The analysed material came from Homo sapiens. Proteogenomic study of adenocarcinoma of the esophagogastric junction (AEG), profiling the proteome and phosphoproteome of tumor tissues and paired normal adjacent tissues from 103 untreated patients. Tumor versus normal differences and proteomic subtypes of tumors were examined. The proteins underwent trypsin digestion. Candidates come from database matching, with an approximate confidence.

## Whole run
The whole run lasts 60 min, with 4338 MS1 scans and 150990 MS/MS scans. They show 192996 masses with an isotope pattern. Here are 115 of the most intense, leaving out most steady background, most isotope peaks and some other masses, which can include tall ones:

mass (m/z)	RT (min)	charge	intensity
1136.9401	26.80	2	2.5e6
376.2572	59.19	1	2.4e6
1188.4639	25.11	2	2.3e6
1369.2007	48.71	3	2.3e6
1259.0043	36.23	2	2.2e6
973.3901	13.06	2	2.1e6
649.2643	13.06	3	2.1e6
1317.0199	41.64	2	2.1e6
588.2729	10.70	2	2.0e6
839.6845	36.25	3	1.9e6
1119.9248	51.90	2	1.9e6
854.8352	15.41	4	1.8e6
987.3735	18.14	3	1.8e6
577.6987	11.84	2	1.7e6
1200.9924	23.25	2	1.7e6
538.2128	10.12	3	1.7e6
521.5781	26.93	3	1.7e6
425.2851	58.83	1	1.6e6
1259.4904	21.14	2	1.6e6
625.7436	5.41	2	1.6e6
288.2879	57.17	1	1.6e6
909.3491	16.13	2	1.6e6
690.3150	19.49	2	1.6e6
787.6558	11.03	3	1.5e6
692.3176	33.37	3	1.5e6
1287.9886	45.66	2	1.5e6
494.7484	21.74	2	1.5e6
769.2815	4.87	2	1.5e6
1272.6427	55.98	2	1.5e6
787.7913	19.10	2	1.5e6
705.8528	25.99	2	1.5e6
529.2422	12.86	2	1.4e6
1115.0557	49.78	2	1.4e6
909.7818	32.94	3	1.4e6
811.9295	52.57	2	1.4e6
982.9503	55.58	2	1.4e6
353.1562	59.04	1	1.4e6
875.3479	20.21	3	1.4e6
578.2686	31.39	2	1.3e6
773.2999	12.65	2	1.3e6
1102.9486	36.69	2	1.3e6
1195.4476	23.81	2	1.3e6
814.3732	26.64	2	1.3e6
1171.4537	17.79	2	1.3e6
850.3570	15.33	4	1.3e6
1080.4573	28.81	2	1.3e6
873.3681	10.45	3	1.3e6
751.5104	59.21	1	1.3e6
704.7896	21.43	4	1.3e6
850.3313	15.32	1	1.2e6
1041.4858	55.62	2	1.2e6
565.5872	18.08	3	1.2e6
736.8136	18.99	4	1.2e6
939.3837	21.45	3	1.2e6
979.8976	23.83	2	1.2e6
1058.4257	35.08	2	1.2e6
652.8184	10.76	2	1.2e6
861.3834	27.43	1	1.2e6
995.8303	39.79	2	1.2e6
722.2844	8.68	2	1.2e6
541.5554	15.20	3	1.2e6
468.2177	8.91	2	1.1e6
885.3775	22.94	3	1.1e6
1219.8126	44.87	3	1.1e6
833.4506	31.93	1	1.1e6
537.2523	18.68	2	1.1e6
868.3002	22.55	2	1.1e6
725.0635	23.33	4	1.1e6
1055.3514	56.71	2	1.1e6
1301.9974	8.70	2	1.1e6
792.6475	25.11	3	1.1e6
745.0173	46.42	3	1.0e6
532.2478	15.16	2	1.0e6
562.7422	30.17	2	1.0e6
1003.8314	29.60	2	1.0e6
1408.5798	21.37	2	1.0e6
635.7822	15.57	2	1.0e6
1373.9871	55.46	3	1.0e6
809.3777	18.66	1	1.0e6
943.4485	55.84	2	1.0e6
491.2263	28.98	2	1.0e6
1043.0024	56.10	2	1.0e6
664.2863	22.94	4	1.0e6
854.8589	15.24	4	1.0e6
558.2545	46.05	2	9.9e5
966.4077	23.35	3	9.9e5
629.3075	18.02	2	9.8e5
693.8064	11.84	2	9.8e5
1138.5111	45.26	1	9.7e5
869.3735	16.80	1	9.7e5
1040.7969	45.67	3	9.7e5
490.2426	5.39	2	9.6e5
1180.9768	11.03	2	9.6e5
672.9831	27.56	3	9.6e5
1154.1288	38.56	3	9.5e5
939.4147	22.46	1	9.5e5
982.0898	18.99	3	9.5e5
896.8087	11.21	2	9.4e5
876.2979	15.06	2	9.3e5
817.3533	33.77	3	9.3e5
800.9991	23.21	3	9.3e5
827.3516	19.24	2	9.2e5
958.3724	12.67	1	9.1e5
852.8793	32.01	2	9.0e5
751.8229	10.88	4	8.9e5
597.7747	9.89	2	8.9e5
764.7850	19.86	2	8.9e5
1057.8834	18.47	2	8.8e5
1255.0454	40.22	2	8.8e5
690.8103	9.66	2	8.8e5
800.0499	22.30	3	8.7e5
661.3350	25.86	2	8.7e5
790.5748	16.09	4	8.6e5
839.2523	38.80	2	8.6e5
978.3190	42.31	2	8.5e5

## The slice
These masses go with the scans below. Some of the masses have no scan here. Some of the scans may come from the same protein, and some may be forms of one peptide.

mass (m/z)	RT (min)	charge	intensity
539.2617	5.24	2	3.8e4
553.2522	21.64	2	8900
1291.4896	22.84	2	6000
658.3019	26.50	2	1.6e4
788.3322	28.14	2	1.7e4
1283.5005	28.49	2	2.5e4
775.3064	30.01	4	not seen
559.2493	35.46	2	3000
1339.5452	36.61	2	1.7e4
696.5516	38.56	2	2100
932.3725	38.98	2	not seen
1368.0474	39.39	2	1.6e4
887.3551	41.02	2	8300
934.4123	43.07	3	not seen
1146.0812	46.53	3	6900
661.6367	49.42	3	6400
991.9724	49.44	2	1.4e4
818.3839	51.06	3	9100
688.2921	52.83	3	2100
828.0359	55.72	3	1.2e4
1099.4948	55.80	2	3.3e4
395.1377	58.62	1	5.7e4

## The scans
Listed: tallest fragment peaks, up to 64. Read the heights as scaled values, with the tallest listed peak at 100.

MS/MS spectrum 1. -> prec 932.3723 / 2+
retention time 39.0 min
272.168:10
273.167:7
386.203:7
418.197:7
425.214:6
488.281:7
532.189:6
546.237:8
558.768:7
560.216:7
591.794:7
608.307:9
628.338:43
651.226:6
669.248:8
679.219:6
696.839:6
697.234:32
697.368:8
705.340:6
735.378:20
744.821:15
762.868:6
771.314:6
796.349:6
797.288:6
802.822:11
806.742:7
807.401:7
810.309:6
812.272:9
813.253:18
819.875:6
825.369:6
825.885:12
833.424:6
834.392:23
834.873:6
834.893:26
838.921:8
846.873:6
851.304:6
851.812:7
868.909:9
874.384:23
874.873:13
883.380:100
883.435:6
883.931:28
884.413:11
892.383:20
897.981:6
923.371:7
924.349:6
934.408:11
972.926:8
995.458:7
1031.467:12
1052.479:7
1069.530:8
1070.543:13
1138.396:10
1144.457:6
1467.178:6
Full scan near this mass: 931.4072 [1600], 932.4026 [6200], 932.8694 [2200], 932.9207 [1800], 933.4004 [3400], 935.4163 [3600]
Proposed sequence: [-17.0265]-QPS[+79.9663]PSHDGSLS[+79.9663]PLQDR (confidence 0.80) / something unlisted (confidence 0.20)
Peak identities: 883.380 (precursor-H3PO4 2+); 628.338 (y5); 697.234 (b6); 744.821 (y13 2+); 812.272 (b7); 1069.530 (y10-H3PO4); 697.368 (y6-H3PO4); 418.197 (y3); 923.371 (precursor-H2O 2+); 1052.479 (y9); 995.458 (y8); 679.219 (b6-H2O); 771.314 (b8-H3PO4)

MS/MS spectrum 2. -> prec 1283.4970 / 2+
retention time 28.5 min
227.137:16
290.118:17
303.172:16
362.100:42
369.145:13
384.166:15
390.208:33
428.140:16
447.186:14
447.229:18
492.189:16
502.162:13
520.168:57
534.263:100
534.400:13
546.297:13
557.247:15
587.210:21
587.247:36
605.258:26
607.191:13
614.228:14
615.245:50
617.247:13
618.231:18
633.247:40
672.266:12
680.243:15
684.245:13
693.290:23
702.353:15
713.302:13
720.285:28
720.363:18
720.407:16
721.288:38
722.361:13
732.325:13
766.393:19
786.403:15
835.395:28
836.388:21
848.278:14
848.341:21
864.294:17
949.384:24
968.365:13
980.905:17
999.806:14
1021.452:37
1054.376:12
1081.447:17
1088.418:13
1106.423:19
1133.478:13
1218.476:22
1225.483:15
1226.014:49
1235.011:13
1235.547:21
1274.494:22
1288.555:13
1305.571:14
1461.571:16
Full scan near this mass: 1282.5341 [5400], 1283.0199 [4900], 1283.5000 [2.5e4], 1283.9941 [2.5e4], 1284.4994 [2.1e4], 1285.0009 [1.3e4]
Proposed sequence: GTMDDISQEEGS[+79.9663]SQGEDSVSGSQR (confidence 0.60) / GTMDDISQEEGSS[+79.9663]QGEDSVSGSQR (confidence 0.35)
Same sequence; the site is what is uncertain.
Peak identities (best match): 534.263 (y5); 520.168 (b5); 615.245 (b6-H2O); 362.100 (internal MDD); 633.247 (b6); 1021.452 (y10); 390.208 (y3); 720.285 (b7); 835.395 (y8); 605.258 (a6); 1274.494 (precursor-H2O 2+); 848.341 (b8); 1106.423 (b10); 720.363 (y7); 447.229 (y4); 290.118 (b3); 303.172 (y2); 702.353 (y7-H2O); 1305.571 (y13-H3PO4); 502.162 (b5-H2O); 1088.418 (b10-H2O)

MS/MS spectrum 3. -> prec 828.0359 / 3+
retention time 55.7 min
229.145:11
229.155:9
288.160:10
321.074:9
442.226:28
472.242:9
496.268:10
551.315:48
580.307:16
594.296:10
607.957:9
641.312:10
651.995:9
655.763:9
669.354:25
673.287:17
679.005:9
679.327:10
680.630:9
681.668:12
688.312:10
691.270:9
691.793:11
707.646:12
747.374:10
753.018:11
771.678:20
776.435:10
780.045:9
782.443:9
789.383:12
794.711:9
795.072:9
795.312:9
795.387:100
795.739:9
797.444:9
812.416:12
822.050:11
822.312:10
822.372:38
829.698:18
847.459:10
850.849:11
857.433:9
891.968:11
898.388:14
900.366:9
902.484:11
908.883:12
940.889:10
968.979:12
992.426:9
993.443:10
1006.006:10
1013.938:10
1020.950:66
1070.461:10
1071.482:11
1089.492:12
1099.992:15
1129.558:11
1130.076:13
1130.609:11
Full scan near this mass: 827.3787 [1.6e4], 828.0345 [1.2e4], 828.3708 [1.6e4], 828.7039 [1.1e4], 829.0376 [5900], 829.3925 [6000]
Proposed sequence: IGDGVGGILGFDALC[+57.0215]HS[+79.9663]ANAGTGSR (confidence 0.20) / IGDGVGGILGFDALC[+57.0215]HSANAGTGS[+79.9663]R (confidence 0.15) / IGDGVGGILGFDALC[+57.0215]HSANAGT[+79.9663]GSR (confidence 0.10) / something unlisted (confidence 0.55)
Same sequence; the site is what is uncertain.
Peak identities (best match): 795.387 (precursor-H3PO4 3+); 1020.950 (y20 2+); 822.372 (precursor-NH3 3+); 442.226 (b5); 669.354 (b8); 898.388 (y17-H2O 2+); 850.849 (y16 2+); 822.050 (precursor-H2O 3+); 782.443 (b9); 992.426 (y19 2+); 900.366 (y9); 655.763 (y12 2+)

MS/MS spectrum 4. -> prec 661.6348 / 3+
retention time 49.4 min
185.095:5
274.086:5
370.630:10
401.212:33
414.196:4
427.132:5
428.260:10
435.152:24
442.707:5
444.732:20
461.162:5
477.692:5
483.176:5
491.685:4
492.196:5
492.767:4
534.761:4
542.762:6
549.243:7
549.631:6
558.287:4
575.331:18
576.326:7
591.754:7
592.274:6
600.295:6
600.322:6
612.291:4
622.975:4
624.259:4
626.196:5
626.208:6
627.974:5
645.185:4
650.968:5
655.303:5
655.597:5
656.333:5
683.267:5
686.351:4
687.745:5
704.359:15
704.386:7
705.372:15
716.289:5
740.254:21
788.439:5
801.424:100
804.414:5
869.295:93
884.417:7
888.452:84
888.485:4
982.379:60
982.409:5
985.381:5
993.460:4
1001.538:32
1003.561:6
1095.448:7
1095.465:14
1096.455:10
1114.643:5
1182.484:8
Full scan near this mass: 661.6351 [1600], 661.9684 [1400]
Proposed sequence: RGS[+79.9663]MNNELLSPEFGPVR (confidence 0.99)
Peak identities: 801.424 (y7); 869.295 (b7); 888.452 (y8); 982.379 (b8); 401.212 (y7 2+); 1001.538 (y9); 435.152 (b7 2+); 740.254 (b6); 444.732 (y8 2+); 575.331 (y5); 1095.465 (b9); 428.260 (y4); 370.630 (b6 2+); 1182.484 (b10); 591.754 (b10 2+); 542.762 (b10-H3PO4 2+); 626.208 (b5); 442.707 (b8-H3PO4 2+); 483.176 (b8-NH3 2+); 686.351 (y6-H2O); 414.196 (b4-H3PO4); 492.767 (y9-NH3 2+)

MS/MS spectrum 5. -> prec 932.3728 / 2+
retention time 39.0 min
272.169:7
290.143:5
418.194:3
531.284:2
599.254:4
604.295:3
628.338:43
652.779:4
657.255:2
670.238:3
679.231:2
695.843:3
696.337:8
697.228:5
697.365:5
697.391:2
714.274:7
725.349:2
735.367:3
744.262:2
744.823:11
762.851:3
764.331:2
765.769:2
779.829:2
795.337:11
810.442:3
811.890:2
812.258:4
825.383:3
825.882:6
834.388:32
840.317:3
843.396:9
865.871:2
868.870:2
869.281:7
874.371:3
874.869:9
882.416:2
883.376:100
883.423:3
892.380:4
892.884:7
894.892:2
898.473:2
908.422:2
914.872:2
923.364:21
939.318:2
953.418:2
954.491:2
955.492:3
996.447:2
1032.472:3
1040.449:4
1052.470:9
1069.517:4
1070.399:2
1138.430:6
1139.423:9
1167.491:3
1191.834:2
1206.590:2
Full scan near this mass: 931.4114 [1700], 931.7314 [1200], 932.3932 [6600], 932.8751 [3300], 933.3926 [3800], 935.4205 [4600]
Proposed sequence: [-17.0265]-QPS[+79.9663]PSHDGSLS[+79.9663]PLQDR (confidence 0.99)
Peak identities: 883.376 (precursor-H3PO4 2+); 628.338 (y5); 923.364 (precursor-H2O 2+); 744.823 (y13 2+); 795.337 (y6); 1052.470 (y9); 714.274 (b7-H3PO4); 869.281 (b8); 1138.430 (b11-H3PO4); 290.143 (y2); 697.228 (b6); 697.365 (y6-H3PO4); 652.779 (y11 2+); 1069.517 (y10-H3PO4); 812.258 (b7); 599.254 (b6-H3PO4); 695.843 (y13-H3PO4 2+); 955.492 (y9-H3PO4 M+1); 810.442 (y7-H3PO4); 1167.491 (y10); 418.194 (y3); 954.491 (y9-H3PO4); 908.422 (y7); 1206.590 (y11-H3PO4); 531.284 (y4); 679.231 (b6-H2O)

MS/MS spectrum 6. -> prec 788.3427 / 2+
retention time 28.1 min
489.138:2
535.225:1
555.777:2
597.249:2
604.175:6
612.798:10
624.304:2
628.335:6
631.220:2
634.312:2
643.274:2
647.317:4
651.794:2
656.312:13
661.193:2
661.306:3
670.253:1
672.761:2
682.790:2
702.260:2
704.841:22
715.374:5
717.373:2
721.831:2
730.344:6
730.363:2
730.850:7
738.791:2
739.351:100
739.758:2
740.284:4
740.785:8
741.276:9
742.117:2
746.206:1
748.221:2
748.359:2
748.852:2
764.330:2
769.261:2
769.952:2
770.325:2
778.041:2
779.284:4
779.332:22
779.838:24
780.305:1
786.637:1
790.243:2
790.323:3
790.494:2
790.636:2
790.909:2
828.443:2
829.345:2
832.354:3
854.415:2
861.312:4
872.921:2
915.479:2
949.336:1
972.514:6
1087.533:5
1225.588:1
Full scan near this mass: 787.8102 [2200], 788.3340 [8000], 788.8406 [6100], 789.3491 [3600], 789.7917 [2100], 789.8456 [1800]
Proposed sequence: S[+79.9663]PSHDGSLSPLQDR (confidence 0.99)
Peak identities: 739.351 (precursor-H3PO4 2+); 779.838 (precursor-NH3 2+); 704.841 (y13 2+); 779.332 (precursor-H2O 2+); 656.312 (y12 2+); 612.798 (y11 2+); 628.335 (y5); 604.175 (b5); 972.514 (y9); 715.374 (y6); 1087.533 (y10); 647.317 (y12-H2O 2+); 861.312 (b8); 828.443 (y7); 915.479 (y8); 661.193 (b6); 748.221 (b7); 489.138 (b4)

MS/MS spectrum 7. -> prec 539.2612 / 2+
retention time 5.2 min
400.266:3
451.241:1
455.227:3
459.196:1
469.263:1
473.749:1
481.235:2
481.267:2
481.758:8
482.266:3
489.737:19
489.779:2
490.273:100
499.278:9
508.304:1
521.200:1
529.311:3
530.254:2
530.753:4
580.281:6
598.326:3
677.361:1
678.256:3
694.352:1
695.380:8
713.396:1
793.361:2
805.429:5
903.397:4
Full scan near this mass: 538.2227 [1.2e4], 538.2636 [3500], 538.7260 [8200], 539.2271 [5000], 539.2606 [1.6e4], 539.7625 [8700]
Proposed sequence: RQPS[+79.9663]EPKR (confidence 0.99)
Peak identities: 490.273 (precursor-H3PO4 2+); 695.380 (y6-H3PO4); 580.281 (b5-H3PO4); 805.429 (b7-H3PO4); 903.397 (b7); 530.753 (precursor-NH3 2+); 598.326 (y5-H3PO4); 678.256 (b5); 400.266 (y3); 529.311 (y4); 793.361 (y6); 530.254 (precursor-H2O 2+); 451.241 (b4-H3PO4)

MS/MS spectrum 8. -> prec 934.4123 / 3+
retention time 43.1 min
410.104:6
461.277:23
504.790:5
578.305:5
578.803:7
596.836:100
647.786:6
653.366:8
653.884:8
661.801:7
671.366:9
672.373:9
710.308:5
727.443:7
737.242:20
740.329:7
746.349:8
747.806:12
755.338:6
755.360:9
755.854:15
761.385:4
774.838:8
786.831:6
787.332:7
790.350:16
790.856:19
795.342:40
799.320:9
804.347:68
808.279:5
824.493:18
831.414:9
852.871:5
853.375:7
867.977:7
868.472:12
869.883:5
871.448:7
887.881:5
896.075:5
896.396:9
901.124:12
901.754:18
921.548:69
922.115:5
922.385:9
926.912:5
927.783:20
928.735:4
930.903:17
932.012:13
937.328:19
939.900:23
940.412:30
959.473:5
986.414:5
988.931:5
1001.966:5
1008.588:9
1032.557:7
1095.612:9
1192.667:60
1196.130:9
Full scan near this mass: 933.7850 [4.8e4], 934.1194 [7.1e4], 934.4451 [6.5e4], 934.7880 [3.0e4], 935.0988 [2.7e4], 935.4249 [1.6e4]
Proposed sequence: DAPERDDPPASAAWS[+79.9663]PVQADVSSAGPK (confidence 0.60) / something unlisted (confidence 0.40)
Peak identities: 790.856 (y15 2+ M+1); 901.754 (precursor-H3PO4 3+); 790.350 (y15 2+); 799.320 (b7); 831.414 (y9); 896.396 (y18-NH3 2+); 774.838 (b15-H3PO4 2+); 740.329 (b14 2+); 578.803 (y12 2+ M+1); 661.801 (y13 2+); 578.305 (y12 2+); 896.075 (y26 3+); 1001.966 (y20 2+); 959.473 (y10); 928.735 (precursor-NH3 3+)

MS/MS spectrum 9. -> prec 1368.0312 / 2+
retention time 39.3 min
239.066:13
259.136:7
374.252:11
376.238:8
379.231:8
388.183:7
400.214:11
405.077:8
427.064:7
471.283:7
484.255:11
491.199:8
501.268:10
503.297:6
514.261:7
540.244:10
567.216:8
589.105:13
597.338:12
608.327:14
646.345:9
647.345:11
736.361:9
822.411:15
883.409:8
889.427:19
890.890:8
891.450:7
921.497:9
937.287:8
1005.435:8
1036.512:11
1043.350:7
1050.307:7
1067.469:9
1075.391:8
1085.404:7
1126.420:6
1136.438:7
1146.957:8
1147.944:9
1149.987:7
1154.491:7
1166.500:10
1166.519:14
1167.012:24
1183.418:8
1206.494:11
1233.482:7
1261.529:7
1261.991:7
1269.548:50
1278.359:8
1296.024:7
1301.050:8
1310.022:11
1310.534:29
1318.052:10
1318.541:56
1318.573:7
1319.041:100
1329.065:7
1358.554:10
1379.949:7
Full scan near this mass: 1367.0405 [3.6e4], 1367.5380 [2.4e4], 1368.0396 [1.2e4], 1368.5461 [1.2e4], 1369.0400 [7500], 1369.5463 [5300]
Proposed sequence: none found

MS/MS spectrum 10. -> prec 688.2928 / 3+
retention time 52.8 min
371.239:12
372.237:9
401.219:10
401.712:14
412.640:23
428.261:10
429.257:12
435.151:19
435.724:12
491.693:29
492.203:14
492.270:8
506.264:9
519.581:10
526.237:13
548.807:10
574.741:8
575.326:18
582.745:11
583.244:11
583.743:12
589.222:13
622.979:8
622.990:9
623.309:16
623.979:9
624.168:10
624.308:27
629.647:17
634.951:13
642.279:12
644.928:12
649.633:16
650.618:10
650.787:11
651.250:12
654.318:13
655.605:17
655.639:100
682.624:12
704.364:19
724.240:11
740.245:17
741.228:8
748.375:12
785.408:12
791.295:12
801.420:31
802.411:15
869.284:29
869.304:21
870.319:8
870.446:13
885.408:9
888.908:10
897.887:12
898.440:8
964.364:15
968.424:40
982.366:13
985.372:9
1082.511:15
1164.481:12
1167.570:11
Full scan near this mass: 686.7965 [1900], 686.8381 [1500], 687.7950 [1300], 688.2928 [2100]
Relative to scan 4, the neutral mass is about 79.97 Da heavier. The peaks in common include that scan's b6, b7, b7 2+, b8, y4, y5, y7 and y7 2+. Shifted by that mass: that scan's y8 to 968.424.
Proposed sequence: RGS[+79.9663]MNNELLS[+79.9663]PEFGPVR (confidence 0.99)
Peak identities: 655.639 (precursor-H3PO4 3+); 968.424 (y8); 801.420 (y7); 491.693 (b8 2+); 869.304 (b7); 435.151 (b7 2+); 704.364 (y6); 575.326 (y5); 740.245 (b6); 964.364 (b8-H2O); 870.446 (y8-H3PO4); 982.366 (b8); 371.239 (y3); 682.624 (precursor-NH3 3+); 435.724 (y8-H3PO4 2+); 1164.481 (b10-H3PO4); 583.743 (b10-H3PO4 2+ M+2); 642.279 (b6-H3PO4); 583.244 (b10-H3PO4 2+ M+1); 582.745 (b10-H3PO4 2+); 548.807 (y10-H3PO4 2+); 428.261 (y4); 401.219 (y7 2+); 492.270 (y9-H3PO4 2+)

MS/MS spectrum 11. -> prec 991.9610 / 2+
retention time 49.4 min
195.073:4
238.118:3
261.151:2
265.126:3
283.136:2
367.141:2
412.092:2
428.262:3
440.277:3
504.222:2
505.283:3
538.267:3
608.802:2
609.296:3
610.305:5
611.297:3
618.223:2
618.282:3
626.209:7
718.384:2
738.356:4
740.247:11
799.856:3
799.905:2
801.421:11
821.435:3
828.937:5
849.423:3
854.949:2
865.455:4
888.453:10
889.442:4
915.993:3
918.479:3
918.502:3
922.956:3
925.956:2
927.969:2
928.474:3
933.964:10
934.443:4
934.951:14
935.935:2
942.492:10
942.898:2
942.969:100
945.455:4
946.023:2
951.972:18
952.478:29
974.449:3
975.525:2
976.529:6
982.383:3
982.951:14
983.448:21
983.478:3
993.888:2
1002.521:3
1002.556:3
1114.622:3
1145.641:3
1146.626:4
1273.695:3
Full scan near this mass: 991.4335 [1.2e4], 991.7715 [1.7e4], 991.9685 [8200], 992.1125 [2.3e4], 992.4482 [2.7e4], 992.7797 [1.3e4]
The same neutral mass as scan 4, in a different charge state and at about the same time. Recurring here: that scan's b5, b6, b8, y4, y7 and y8.
Proposed sequence: RGS[+79.9663]MNNELLSPEFGPVR (confidence 0.90)
Peak identities: 942.969 (precursor-H3PO4 2+); 983.448 (precursor-NH3 2+); 982.951 (precursor-H2O 2+); 801.421 (y7); 740.247 (b6); 888.453 (y8); 626.209 (b5); 1114.622 (y10); 982.383 (b8); 428.262 (y4)

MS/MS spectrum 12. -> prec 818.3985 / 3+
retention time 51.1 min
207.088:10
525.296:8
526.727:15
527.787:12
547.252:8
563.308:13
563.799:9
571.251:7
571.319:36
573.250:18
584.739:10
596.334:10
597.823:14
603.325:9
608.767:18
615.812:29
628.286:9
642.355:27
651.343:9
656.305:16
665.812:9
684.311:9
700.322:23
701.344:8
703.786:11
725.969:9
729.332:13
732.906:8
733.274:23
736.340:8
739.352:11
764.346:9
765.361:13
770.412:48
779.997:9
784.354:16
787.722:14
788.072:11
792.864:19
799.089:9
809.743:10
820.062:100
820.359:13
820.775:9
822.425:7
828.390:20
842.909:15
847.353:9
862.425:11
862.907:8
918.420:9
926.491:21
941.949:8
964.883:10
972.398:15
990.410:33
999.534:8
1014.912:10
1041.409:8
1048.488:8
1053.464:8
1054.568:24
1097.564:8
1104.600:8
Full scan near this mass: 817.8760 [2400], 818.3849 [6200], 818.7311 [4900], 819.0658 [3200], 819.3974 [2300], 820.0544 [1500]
Proposed sequence: HSY[+79.9663]PPALGSPGALAGAGVGAAGPLER (confidence 0.50) / HS[+79.9663]YPPALGSPGALAGAGVGAAGPLER (confidence 0.40)
Same sequence; the site is what is uncertain.
Peak identities (best match): 770.412 (y8); 571.319 (y5); 990.410 (b9); 642.355 (y6); 1054.568 (y12); 700.322 (b14 2+); 733.274 (b6); 926.491 (y10); 792.864 (b17 2+); 972.398 (b9-H2O); 563.308 (y13 2+); 527.787 (y12 2+); 207.088 (b2-H2O); 764.346 (b16 2+); 941.949 (b21 2+)

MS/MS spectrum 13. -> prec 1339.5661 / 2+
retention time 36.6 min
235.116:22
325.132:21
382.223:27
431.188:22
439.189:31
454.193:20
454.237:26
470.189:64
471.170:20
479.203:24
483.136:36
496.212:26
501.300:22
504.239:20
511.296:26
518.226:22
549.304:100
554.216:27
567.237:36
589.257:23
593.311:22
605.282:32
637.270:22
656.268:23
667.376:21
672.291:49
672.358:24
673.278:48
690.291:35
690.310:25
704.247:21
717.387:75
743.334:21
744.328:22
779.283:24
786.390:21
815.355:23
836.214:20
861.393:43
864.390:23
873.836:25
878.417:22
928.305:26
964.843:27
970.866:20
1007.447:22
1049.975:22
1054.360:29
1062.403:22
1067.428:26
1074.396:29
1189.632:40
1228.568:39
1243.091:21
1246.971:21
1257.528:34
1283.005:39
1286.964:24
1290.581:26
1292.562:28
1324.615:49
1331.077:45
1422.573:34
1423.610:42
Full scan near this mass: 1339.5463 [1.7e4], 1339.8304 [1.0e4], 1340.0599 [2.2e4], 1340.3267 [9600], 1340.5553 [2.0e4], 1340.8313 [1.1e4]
Proposed sequence: SAASNTGTPDGPEAPPGPDASPDAS[+79.9663]FGK (confidence 0.40) / SAASNTGTPDGPEAPPGPDAS[+79.9663]PDASFGK (confidence 0.20) / something unlisted (confidence 0.40)
Same sequence; the site is what is uncertain.
Peak identities (best match): 672.291 (b8-H2O); 1324.615 (y14-H3PO4); 673.278 (b8-NH3); 1331.077 (precursor-NH3 2+); 1422.573 (y14); 1074.396 (y10); 1290.581 (precursor-H3PO4 2+); 690.310 (b8); 589.257 (b7); 431.188 (b5)

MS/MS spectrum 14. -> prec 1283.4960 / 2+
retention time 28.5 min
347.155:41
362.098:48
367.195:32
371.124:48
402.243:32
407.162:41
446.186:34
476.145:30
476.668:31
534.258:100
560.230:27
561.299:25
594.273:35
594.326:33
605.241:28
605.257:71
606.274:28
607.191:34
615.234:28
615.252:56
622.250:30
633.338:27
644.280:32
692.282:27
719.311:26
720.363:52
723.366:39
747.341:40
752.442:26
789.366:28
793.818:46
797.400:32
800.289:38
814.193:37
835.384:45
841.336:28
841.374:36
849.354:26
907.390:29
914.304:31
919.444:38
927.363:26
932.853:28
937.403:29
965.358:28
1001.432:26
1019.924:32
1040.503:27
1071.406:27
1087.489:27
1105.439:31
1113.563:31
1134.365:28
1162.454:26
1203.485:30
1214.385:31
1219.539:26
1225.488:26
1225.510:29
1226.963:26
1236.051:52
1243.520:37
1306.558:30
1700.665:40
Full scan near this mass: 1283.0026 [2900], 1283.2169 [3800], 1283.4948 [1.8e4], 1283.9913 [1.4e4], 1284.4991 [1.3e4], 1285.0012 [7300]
Proposed sequence: GTMDDIS[+79.9663]QEEGSSQGEDSVSGSQR (confidence 0.20) / GTMDDISQEEGSS[+79.9663]QGEDSVSGSQR (confidence 0.20) / GTMDDISQEEGS[+79.9663]SQGEDSVSGSQR (confidence 0.15) / something unlisted (confidence 0.45)
Same sequence; the site is what is uncertain.
Peak identities (best match): 534.258 (y5); 615.252 (b6-H2O); 720.363 (y7); 835.384 (y8); 1306.558 (y13-NH3); 633.338 (y6); 1219.539 (y12-NH3)

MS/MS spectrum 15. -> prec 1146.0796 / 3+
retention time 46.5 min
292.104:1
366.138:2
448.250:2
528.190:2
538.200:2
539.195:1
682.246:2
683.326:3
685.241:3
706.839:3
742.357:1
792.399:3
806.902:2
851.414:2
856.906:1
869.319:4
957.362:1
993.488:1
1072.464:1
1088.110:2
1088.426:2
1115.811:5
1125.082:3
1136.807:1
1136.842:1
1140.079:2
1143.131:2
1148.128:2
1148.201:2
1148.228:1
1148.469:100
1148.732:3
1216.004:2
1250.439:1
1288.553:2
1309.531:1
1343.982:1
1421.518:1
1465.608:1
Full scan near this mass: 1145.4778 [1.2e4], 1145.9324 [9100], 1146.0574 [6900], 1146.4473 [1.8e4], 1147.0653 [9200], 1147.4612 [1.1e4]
Proposed sequence: M[+15.9949]AGFDGSAWDEEEEEPPDHQY[+79.9663]Y[+79.9663]NDFPGK (confidence 0.60) / something unlisted (confidence 0.40)
Peak identities: 869.319 (y13 2+); 1140.079 (precursor-H2O 3+); 538.200 (b5); 682.246 (b7); 448.250 (y4); 1250.439 (b21-NH3 2+); 1421.518 (y22 2+)

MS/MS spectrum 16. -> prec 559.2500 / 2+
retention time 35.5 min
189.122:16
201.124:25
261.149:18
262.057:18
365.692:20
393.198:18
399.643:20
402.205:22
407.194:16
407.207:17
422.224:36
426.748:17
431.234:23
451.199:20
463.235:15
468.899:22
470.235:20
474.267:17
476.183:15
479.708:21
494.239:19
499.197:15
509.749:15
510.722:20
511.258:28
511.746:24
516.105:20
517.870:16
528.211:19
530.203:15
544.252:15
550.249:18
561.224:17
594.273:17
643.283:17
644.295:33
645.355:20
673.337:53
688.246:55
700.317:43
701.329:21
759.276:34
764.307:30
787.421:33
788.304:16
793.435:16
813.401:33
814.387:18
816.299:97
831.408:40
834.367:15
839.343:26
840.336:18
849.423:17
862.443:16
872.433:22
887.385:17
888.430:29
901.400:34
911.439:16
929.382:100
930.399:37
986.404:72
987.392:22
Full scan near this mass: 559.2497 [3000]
Proposed sequence: ASS[+79.9663]PHQAGLGL (confidence 0.85) / AS[+79.9663]SPHQAGLGL (confidence 0.10)
Same sequence; the site is what is uncertain.
Peak identities (best match): 929.382 (b9); 816.299 (b8); 986.404 (b10); 688.246 (b6); 831.408 (b9-H3PO4); 759.276 (b7); 888.430 (b10-H3PO4); 431.234 (y9-H3PO4 2+); 399.643 (b8-H2O 2+); 550.249 (precursor-H2O 2+); 788.304 (a8); 189.122 (y2)

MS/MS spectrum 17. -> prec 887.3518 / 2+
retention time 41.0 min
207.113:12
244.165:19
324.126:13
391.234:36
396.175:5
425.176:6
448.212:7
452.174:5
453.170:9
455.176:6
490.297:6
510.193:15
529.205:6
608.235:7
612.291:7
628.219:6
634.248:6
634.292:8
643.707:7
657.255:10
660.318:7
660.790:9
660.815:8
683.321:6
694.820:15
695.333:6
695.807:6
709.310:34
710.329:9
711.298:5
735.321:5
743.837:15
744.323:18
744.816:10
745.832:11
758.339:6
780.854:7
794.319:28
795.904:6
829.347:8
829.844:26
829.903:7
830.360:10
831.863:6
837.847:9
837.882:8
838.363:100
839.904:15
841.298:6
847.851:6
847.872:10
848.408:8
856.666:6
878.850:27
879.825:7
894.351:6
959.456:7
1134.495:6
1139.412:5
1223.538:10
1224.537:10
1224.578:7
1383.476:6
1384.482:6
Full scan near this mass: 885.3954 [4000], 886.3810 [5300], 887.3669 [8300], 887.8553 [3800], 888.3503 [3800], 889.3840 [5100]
Proposed sequence: DAHEGFS[+79.9663]DSEEVFPK (confidence 0.65) / DAHEGFSDS[+79.9663]EEVFPK (confidence 0.35)
Same sequence; the site is what is uncertain.
Peak identities (best match): 838.363 (precursor-H3PO4 2+); 391.234 (y3); 794.319 (y13 2+); 878.850 (precursor-NH3 2+); 829.844 (y14 2+); 244.165 (y2); 510.193 (b5); 324.126 (b3); 1224.537 (y11-H3PO4 M+1); 1223.538 (y11-H3PO4); 657.255 (b6); 453.170 (b4); 612.291 (y11-H3PO4 2+); 780.854 (y14-H3PO4 2+); 529.205 (b10-H3PO4 2+); 841.298 (b8-H3PO4); 1384.482 (b12 M+1); 425.176 (a4); 490.297 (y4); 1383.476 (b12)

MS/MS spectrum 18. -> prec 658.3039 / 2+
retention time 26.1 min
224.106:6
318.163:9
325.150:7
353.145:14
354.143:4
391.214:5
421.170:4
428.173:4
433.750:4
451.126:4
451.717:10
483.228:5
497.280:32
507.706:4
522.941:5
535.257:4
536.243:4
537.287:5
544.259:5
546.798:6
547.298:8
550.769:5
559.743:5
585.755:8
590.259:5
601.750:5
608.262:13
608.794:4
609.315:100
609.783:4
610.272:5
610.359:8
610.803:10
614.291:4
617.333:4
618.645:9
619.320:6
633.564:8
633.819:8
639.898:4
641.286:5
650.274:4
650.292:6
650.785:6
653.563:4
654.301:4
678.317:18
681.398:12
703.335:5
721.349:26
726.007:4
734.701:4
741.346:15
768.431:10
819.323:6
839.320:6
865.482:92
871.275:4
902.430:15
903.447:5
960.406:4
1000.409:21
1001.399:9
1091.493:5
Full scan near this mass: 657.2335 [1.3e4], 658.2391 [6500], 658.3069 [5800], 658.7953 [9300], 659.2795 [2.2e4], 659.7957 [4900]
Proposed sequence: GS[+79.9663]PEPSALPPQR (confidence 0.99)
Peak identities: 609.315 (precursor-H3PO4 2+); 865.482 (y8); 497.280 (y4); 721.349 (b8-H3PO4); 353.145 (b4-H3PO4); 608.262 (b7-H3PO4); 681.398 (y6); 768.431 (y7); 610.359 (y5); 819.323 (b8); 537.287 (y10-H2O 2+)

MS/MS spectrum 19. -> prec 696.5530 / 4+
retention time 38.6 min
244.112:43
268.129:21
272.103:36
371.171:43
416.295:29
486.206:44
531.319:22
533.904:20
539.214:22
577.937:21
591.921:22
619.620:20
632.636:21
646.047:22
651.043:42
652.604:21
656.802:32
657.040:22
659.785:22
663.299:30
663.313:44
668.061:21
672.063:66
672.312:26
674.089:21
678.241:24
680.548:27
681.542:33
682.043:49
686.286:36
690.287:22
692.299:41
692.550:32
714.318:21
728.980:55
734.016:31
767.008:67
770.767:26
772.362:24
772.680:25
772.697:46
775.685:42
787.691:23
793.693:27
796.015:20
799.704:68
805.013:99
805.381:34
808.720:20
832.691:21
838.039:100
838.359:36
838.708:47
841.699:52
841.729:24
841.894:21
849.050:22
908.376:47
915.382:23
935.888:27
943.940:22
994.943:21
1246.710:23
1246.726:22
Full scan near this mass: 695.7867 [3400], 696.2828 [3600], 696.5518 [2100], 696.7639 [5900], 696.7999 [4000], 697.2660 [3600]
Proposed sequence: unknown

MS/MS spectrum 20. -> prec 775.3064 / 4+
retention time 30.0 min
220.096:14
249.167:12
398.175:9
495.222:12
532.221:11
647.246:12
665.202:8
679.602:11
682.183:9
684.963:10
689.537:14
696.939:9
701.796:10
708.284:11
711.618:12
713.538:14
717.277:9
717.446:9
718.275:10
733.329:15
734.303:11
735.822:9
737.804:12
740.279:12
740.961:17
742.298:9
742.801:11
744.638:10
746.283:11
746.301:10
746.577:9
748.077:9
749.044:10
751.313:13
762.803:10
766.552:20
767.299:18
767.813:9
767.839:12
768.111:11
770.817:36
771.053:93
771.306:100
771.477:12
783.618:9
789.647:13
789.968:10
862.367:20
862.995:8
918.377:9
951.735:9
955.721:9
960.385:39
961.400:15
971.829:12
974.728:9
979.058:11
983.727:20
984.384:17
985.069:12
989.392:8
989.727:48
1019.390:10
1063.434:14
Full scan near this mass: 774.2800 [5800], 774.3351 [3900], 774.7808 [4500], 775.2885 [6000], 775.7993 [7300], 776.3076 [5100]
Proposed sequence: YLDEHHYENQHS[+79.9663]PFGTNSETHFQSN (confidence 0.50) / YLDEHHY[+79.9663]ENQHSPFGTNSETHFQSN (confidence 0.10) / something unlisted (confidence 0.40)
Same sequence; the site is what is uncertain.
Peak identities (best match): 771.306 (precursor-NH3 4+ M+1); 771.053 (precursor-NH3 4+); 960.385 (b23 3+); 770.817 (precursor-H2O 4+); 862.367 (y7); 733.329 (y6); 220.096 (y2); 1063.434 (y9); 495.222 (y4); 767.839 (y14-H3PO4 2+); 532.221 (y9 2+); 979.058 (y24 3+); 746.301 (b18 3+); 398.175 (b6 2+); 717.277 (b17 3+); 989.392 (b24 3+)

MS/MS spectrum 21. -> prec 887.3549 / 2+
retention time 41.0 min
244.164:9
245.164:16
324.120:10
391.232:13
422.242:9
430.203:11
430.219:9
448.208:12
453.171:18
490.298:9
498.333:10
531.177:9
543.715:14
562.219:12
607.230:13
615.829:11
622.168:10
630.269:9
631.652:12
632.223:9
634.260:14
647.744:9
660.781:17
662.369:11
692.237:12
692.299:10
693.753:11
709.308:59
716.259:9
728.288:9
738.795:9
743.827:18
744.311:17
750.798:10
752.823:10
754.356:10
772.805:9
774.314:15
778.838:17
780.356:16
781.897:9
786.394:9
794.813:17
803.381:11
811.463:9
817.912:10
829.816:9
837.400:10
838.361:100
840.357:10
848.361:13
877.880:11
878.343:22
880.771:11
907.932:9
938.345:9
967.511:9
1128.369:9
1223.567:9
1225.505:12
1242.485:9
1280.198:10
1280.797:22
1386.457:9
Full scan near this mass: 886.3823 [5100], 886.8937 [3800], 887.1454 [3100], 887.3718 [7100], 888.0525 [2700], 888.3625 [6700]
Proposed sequence: DAHEGFS[+79.9663]DSEEVFPK (confidence 0.40) / DAHEGFSDS[+79.9663]EEVFPK (confidence 0.25) / something unlisted (confidence 0.35)
Same sequence; the site is what is uncertain.
Peak identities (best match): 838.361 (precursor-H3PO4 2+); 878.343 (precursor-H2O 2+); 453.171 (b4); 391.232 (y3); 692.237 (b12 2+); 244.164 (y2); 490.298 (y4)

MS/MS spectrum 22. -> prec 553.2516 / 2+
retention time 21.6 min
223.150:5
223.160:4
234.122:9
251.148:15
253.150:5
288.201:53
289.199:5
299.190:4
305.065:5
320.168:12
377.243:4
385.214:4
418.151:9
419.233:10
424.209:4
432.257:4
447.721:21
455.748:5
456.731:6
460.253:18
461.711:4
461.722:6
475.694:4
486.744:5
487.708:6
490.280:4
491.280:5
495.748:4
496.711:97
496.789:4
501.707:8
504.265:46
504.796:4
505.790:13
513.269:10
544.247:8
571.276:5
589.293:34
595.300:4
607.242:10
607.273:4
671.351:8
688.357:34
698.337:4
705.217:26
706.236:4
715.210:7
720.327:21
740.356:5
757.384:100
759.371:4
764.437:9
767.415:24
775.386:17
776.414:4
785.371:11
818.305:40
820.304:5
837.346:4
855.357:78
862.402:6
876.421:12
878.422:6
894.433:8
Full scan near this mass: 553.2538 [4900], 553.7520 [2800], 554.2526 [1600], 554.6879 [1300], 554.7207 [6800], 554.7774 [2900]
Proposed sequence: IHS[+79.9663]VEGDLR (confidence 0.99)
Peak identities: 757.384 (y7-H3PO4); 496.711 (y8 2+); 855.357 (y7); 288.201 (y2); 504.265 (precursor-H3PO4 2+); 818.305 (b7); 688.357 (y6); 589.293 (y5); 720.327 (b7-H3PO4); 447.721 (y8-H3PO4 2+); 460.253 (y4); 251.148 (b2); 320.168 (b3-H3PO4); 419.233 (b4-H3PO4); 418.151 (b3); 894.433 (y8-H3PO4); 544.247 (precursor-H2O 2+); 487.708 (y8-H2O 2+); 571.276 (y5-H2O); 305.065 (internal HS[+79.9663]); 223.160 (a2); 385.214 (y3-H2O); 837.346 (y7-H2O)

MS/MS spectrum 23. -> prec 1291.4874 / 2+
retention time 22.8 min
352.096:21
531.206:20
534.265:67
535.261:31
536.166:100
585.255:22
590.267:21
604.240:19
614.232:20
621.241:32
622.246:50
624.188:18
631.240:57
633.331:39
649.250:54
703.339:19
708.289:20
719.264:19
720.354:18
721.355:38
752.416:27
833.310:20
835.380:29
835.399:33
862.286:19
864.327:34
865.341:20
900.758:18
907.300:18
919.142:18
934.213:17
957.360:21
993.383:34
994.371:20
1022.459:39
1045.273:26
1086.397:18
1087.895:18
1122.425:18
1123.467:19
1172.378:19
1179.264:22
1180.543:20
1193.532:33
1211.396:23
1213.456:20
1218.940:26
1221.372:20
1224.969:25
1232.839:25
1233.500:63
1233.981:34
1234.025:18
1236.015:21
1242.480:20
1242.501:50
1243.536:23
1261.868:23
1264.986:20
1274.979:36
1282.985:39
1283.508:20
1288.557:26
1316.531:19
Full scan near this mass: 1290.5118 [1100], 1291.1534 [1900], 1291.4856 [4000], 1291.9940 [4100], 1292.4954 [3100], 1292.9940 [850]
Proposed sequence: GTM[+15.9949]DDISQEEGSS[+79.9663]QGEDSVSGSQR (confidence 0.55) / GTM[+15.9949]DDISQEEGS[+79.9663]SQGEDSVSGSQR (confidence 0.30)
Same sequence; the site is what is uncertain.
Peak identities (best match): 536.166 (b5); 534.265 (y5); 631.240 (b6-H2O); 649.250 (b6); 1242.501 (precursor-H3PO4 2+); 1282.985 (precursor-NH3 2+); 633.331 (y6); 993.383 (b9); 835.399 (y8); 585.255 (b6-CH4SO); 703.339 (y7-NH3); 1122.425 (b10); 720.354 (y7)

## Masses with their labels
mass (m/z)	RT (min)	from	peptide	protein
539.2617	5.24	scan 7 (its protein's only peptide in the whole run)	RQPS[+79.9663]EPKR	RAB22A (rests on one peptide)
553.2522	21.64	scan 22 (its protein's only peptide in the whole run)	IHS[+79.9663]VEGDLR	TIGIT (rests on one peptide)
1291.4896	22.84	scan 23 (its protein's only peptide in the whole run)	GTM[+15.9949]DDISQEEGSS[+79.9663]QGEDSVSGSQR (site uncertain)	SMC1A (rests on one peptide)
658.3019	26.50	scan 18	GS[+79.9663]PEPSALPPQR	PITPNM1
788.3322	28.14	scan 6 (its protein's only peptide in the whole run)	S[+79.9663]PSHDGSLSPLQDR	PPP1R14A (rests on one peptide)
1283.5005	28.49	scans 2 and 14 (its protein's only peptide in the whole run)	GTMDDISQEEGS[+79.9663]SQGEDSVSGSQR (site uncertain)	SMC1A (rests on one peptide)
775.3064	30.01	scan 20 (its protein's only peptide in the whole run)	YLDEHHYENQHS[+79.9663]PFGTNSETHFQSN (uncertain)	SEC16B, if the peptide is right (rests on one peptide)
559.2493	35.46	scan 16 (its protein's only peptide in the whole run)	ASS[+79.9663]PHQAGLGL (site uncertain)	SEC16B (rests on one peptide)
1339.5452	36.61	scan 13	SAASNTGTPDGPEAPPGPDASPDAS[+79.9663]FGK (only a guess)	PITPNM1, if the peptide is right
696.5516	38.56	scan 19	no label	-
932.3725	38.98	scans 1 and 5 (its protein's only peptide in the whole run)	[-17.0265]-QPS[+79.9663]PSHDGSLS[+79.9663]PLQDR	PPP1R14A (rests on one peptide)
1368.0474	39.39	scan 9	no label	-
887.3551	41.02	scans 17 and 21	DAHEGFS[+79.9663]DSEEVFPK (site uncertain)	PITPNM1
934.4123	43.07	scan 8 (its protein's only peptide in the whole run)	DAPERDDPPASAAWS[+79.9663]PVQADVSSAGPK (uncertain)	SEC16B, if the peptide is right (rests on one peptide)
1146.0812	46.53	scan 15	M[+15.9949]AGFDGSAWDEEEEEPPDHQY[+79.9663]Y[+79.9663]NDFPGK (uncertain)	SHC1, if the peptide is right
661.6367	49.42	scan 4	RGS[+79.9663]MNNELLSPEFGPVR	PITPNM1
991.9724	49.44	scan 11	RGS[+79.9663]MNNELLSPEFGPVR	PITPNM1
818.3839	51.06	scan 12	HSY[+79.9663]PPALGSPGALAGAGVGAAGPLER (site uncertain)	AJUBA
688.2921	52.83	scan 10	RGS[+79.9663]MNNELLS[+79.9663]PEFGPVR	PITPNM1
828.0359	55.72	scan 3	IGDGVGGILGFDALC[+57.0215]HS[+79.9663]ANAGTGSR (only a guess)	PITPNM1, if the peptide is right
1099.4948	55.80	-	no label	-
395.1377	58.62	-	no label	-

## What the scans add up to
- Scans 4, 10, 11, 17 and 18: 3 peptides of Membrane-associated phosphatidylinositol transfer protein 1 (PITPNM1, O00562). These scans cover residues 352-366, 591-607 and 620-631 of its 1244 residues. Scans 3, 13 and 21 may belong here too.
- Scans 5 and 6: 2 peptides of Protein phosphatase 1 regulatory subunit 14A (PPP1R14A, Q96A00). These scans cover residues 126-141 of its 147 residues. Scan 1 may belong here too.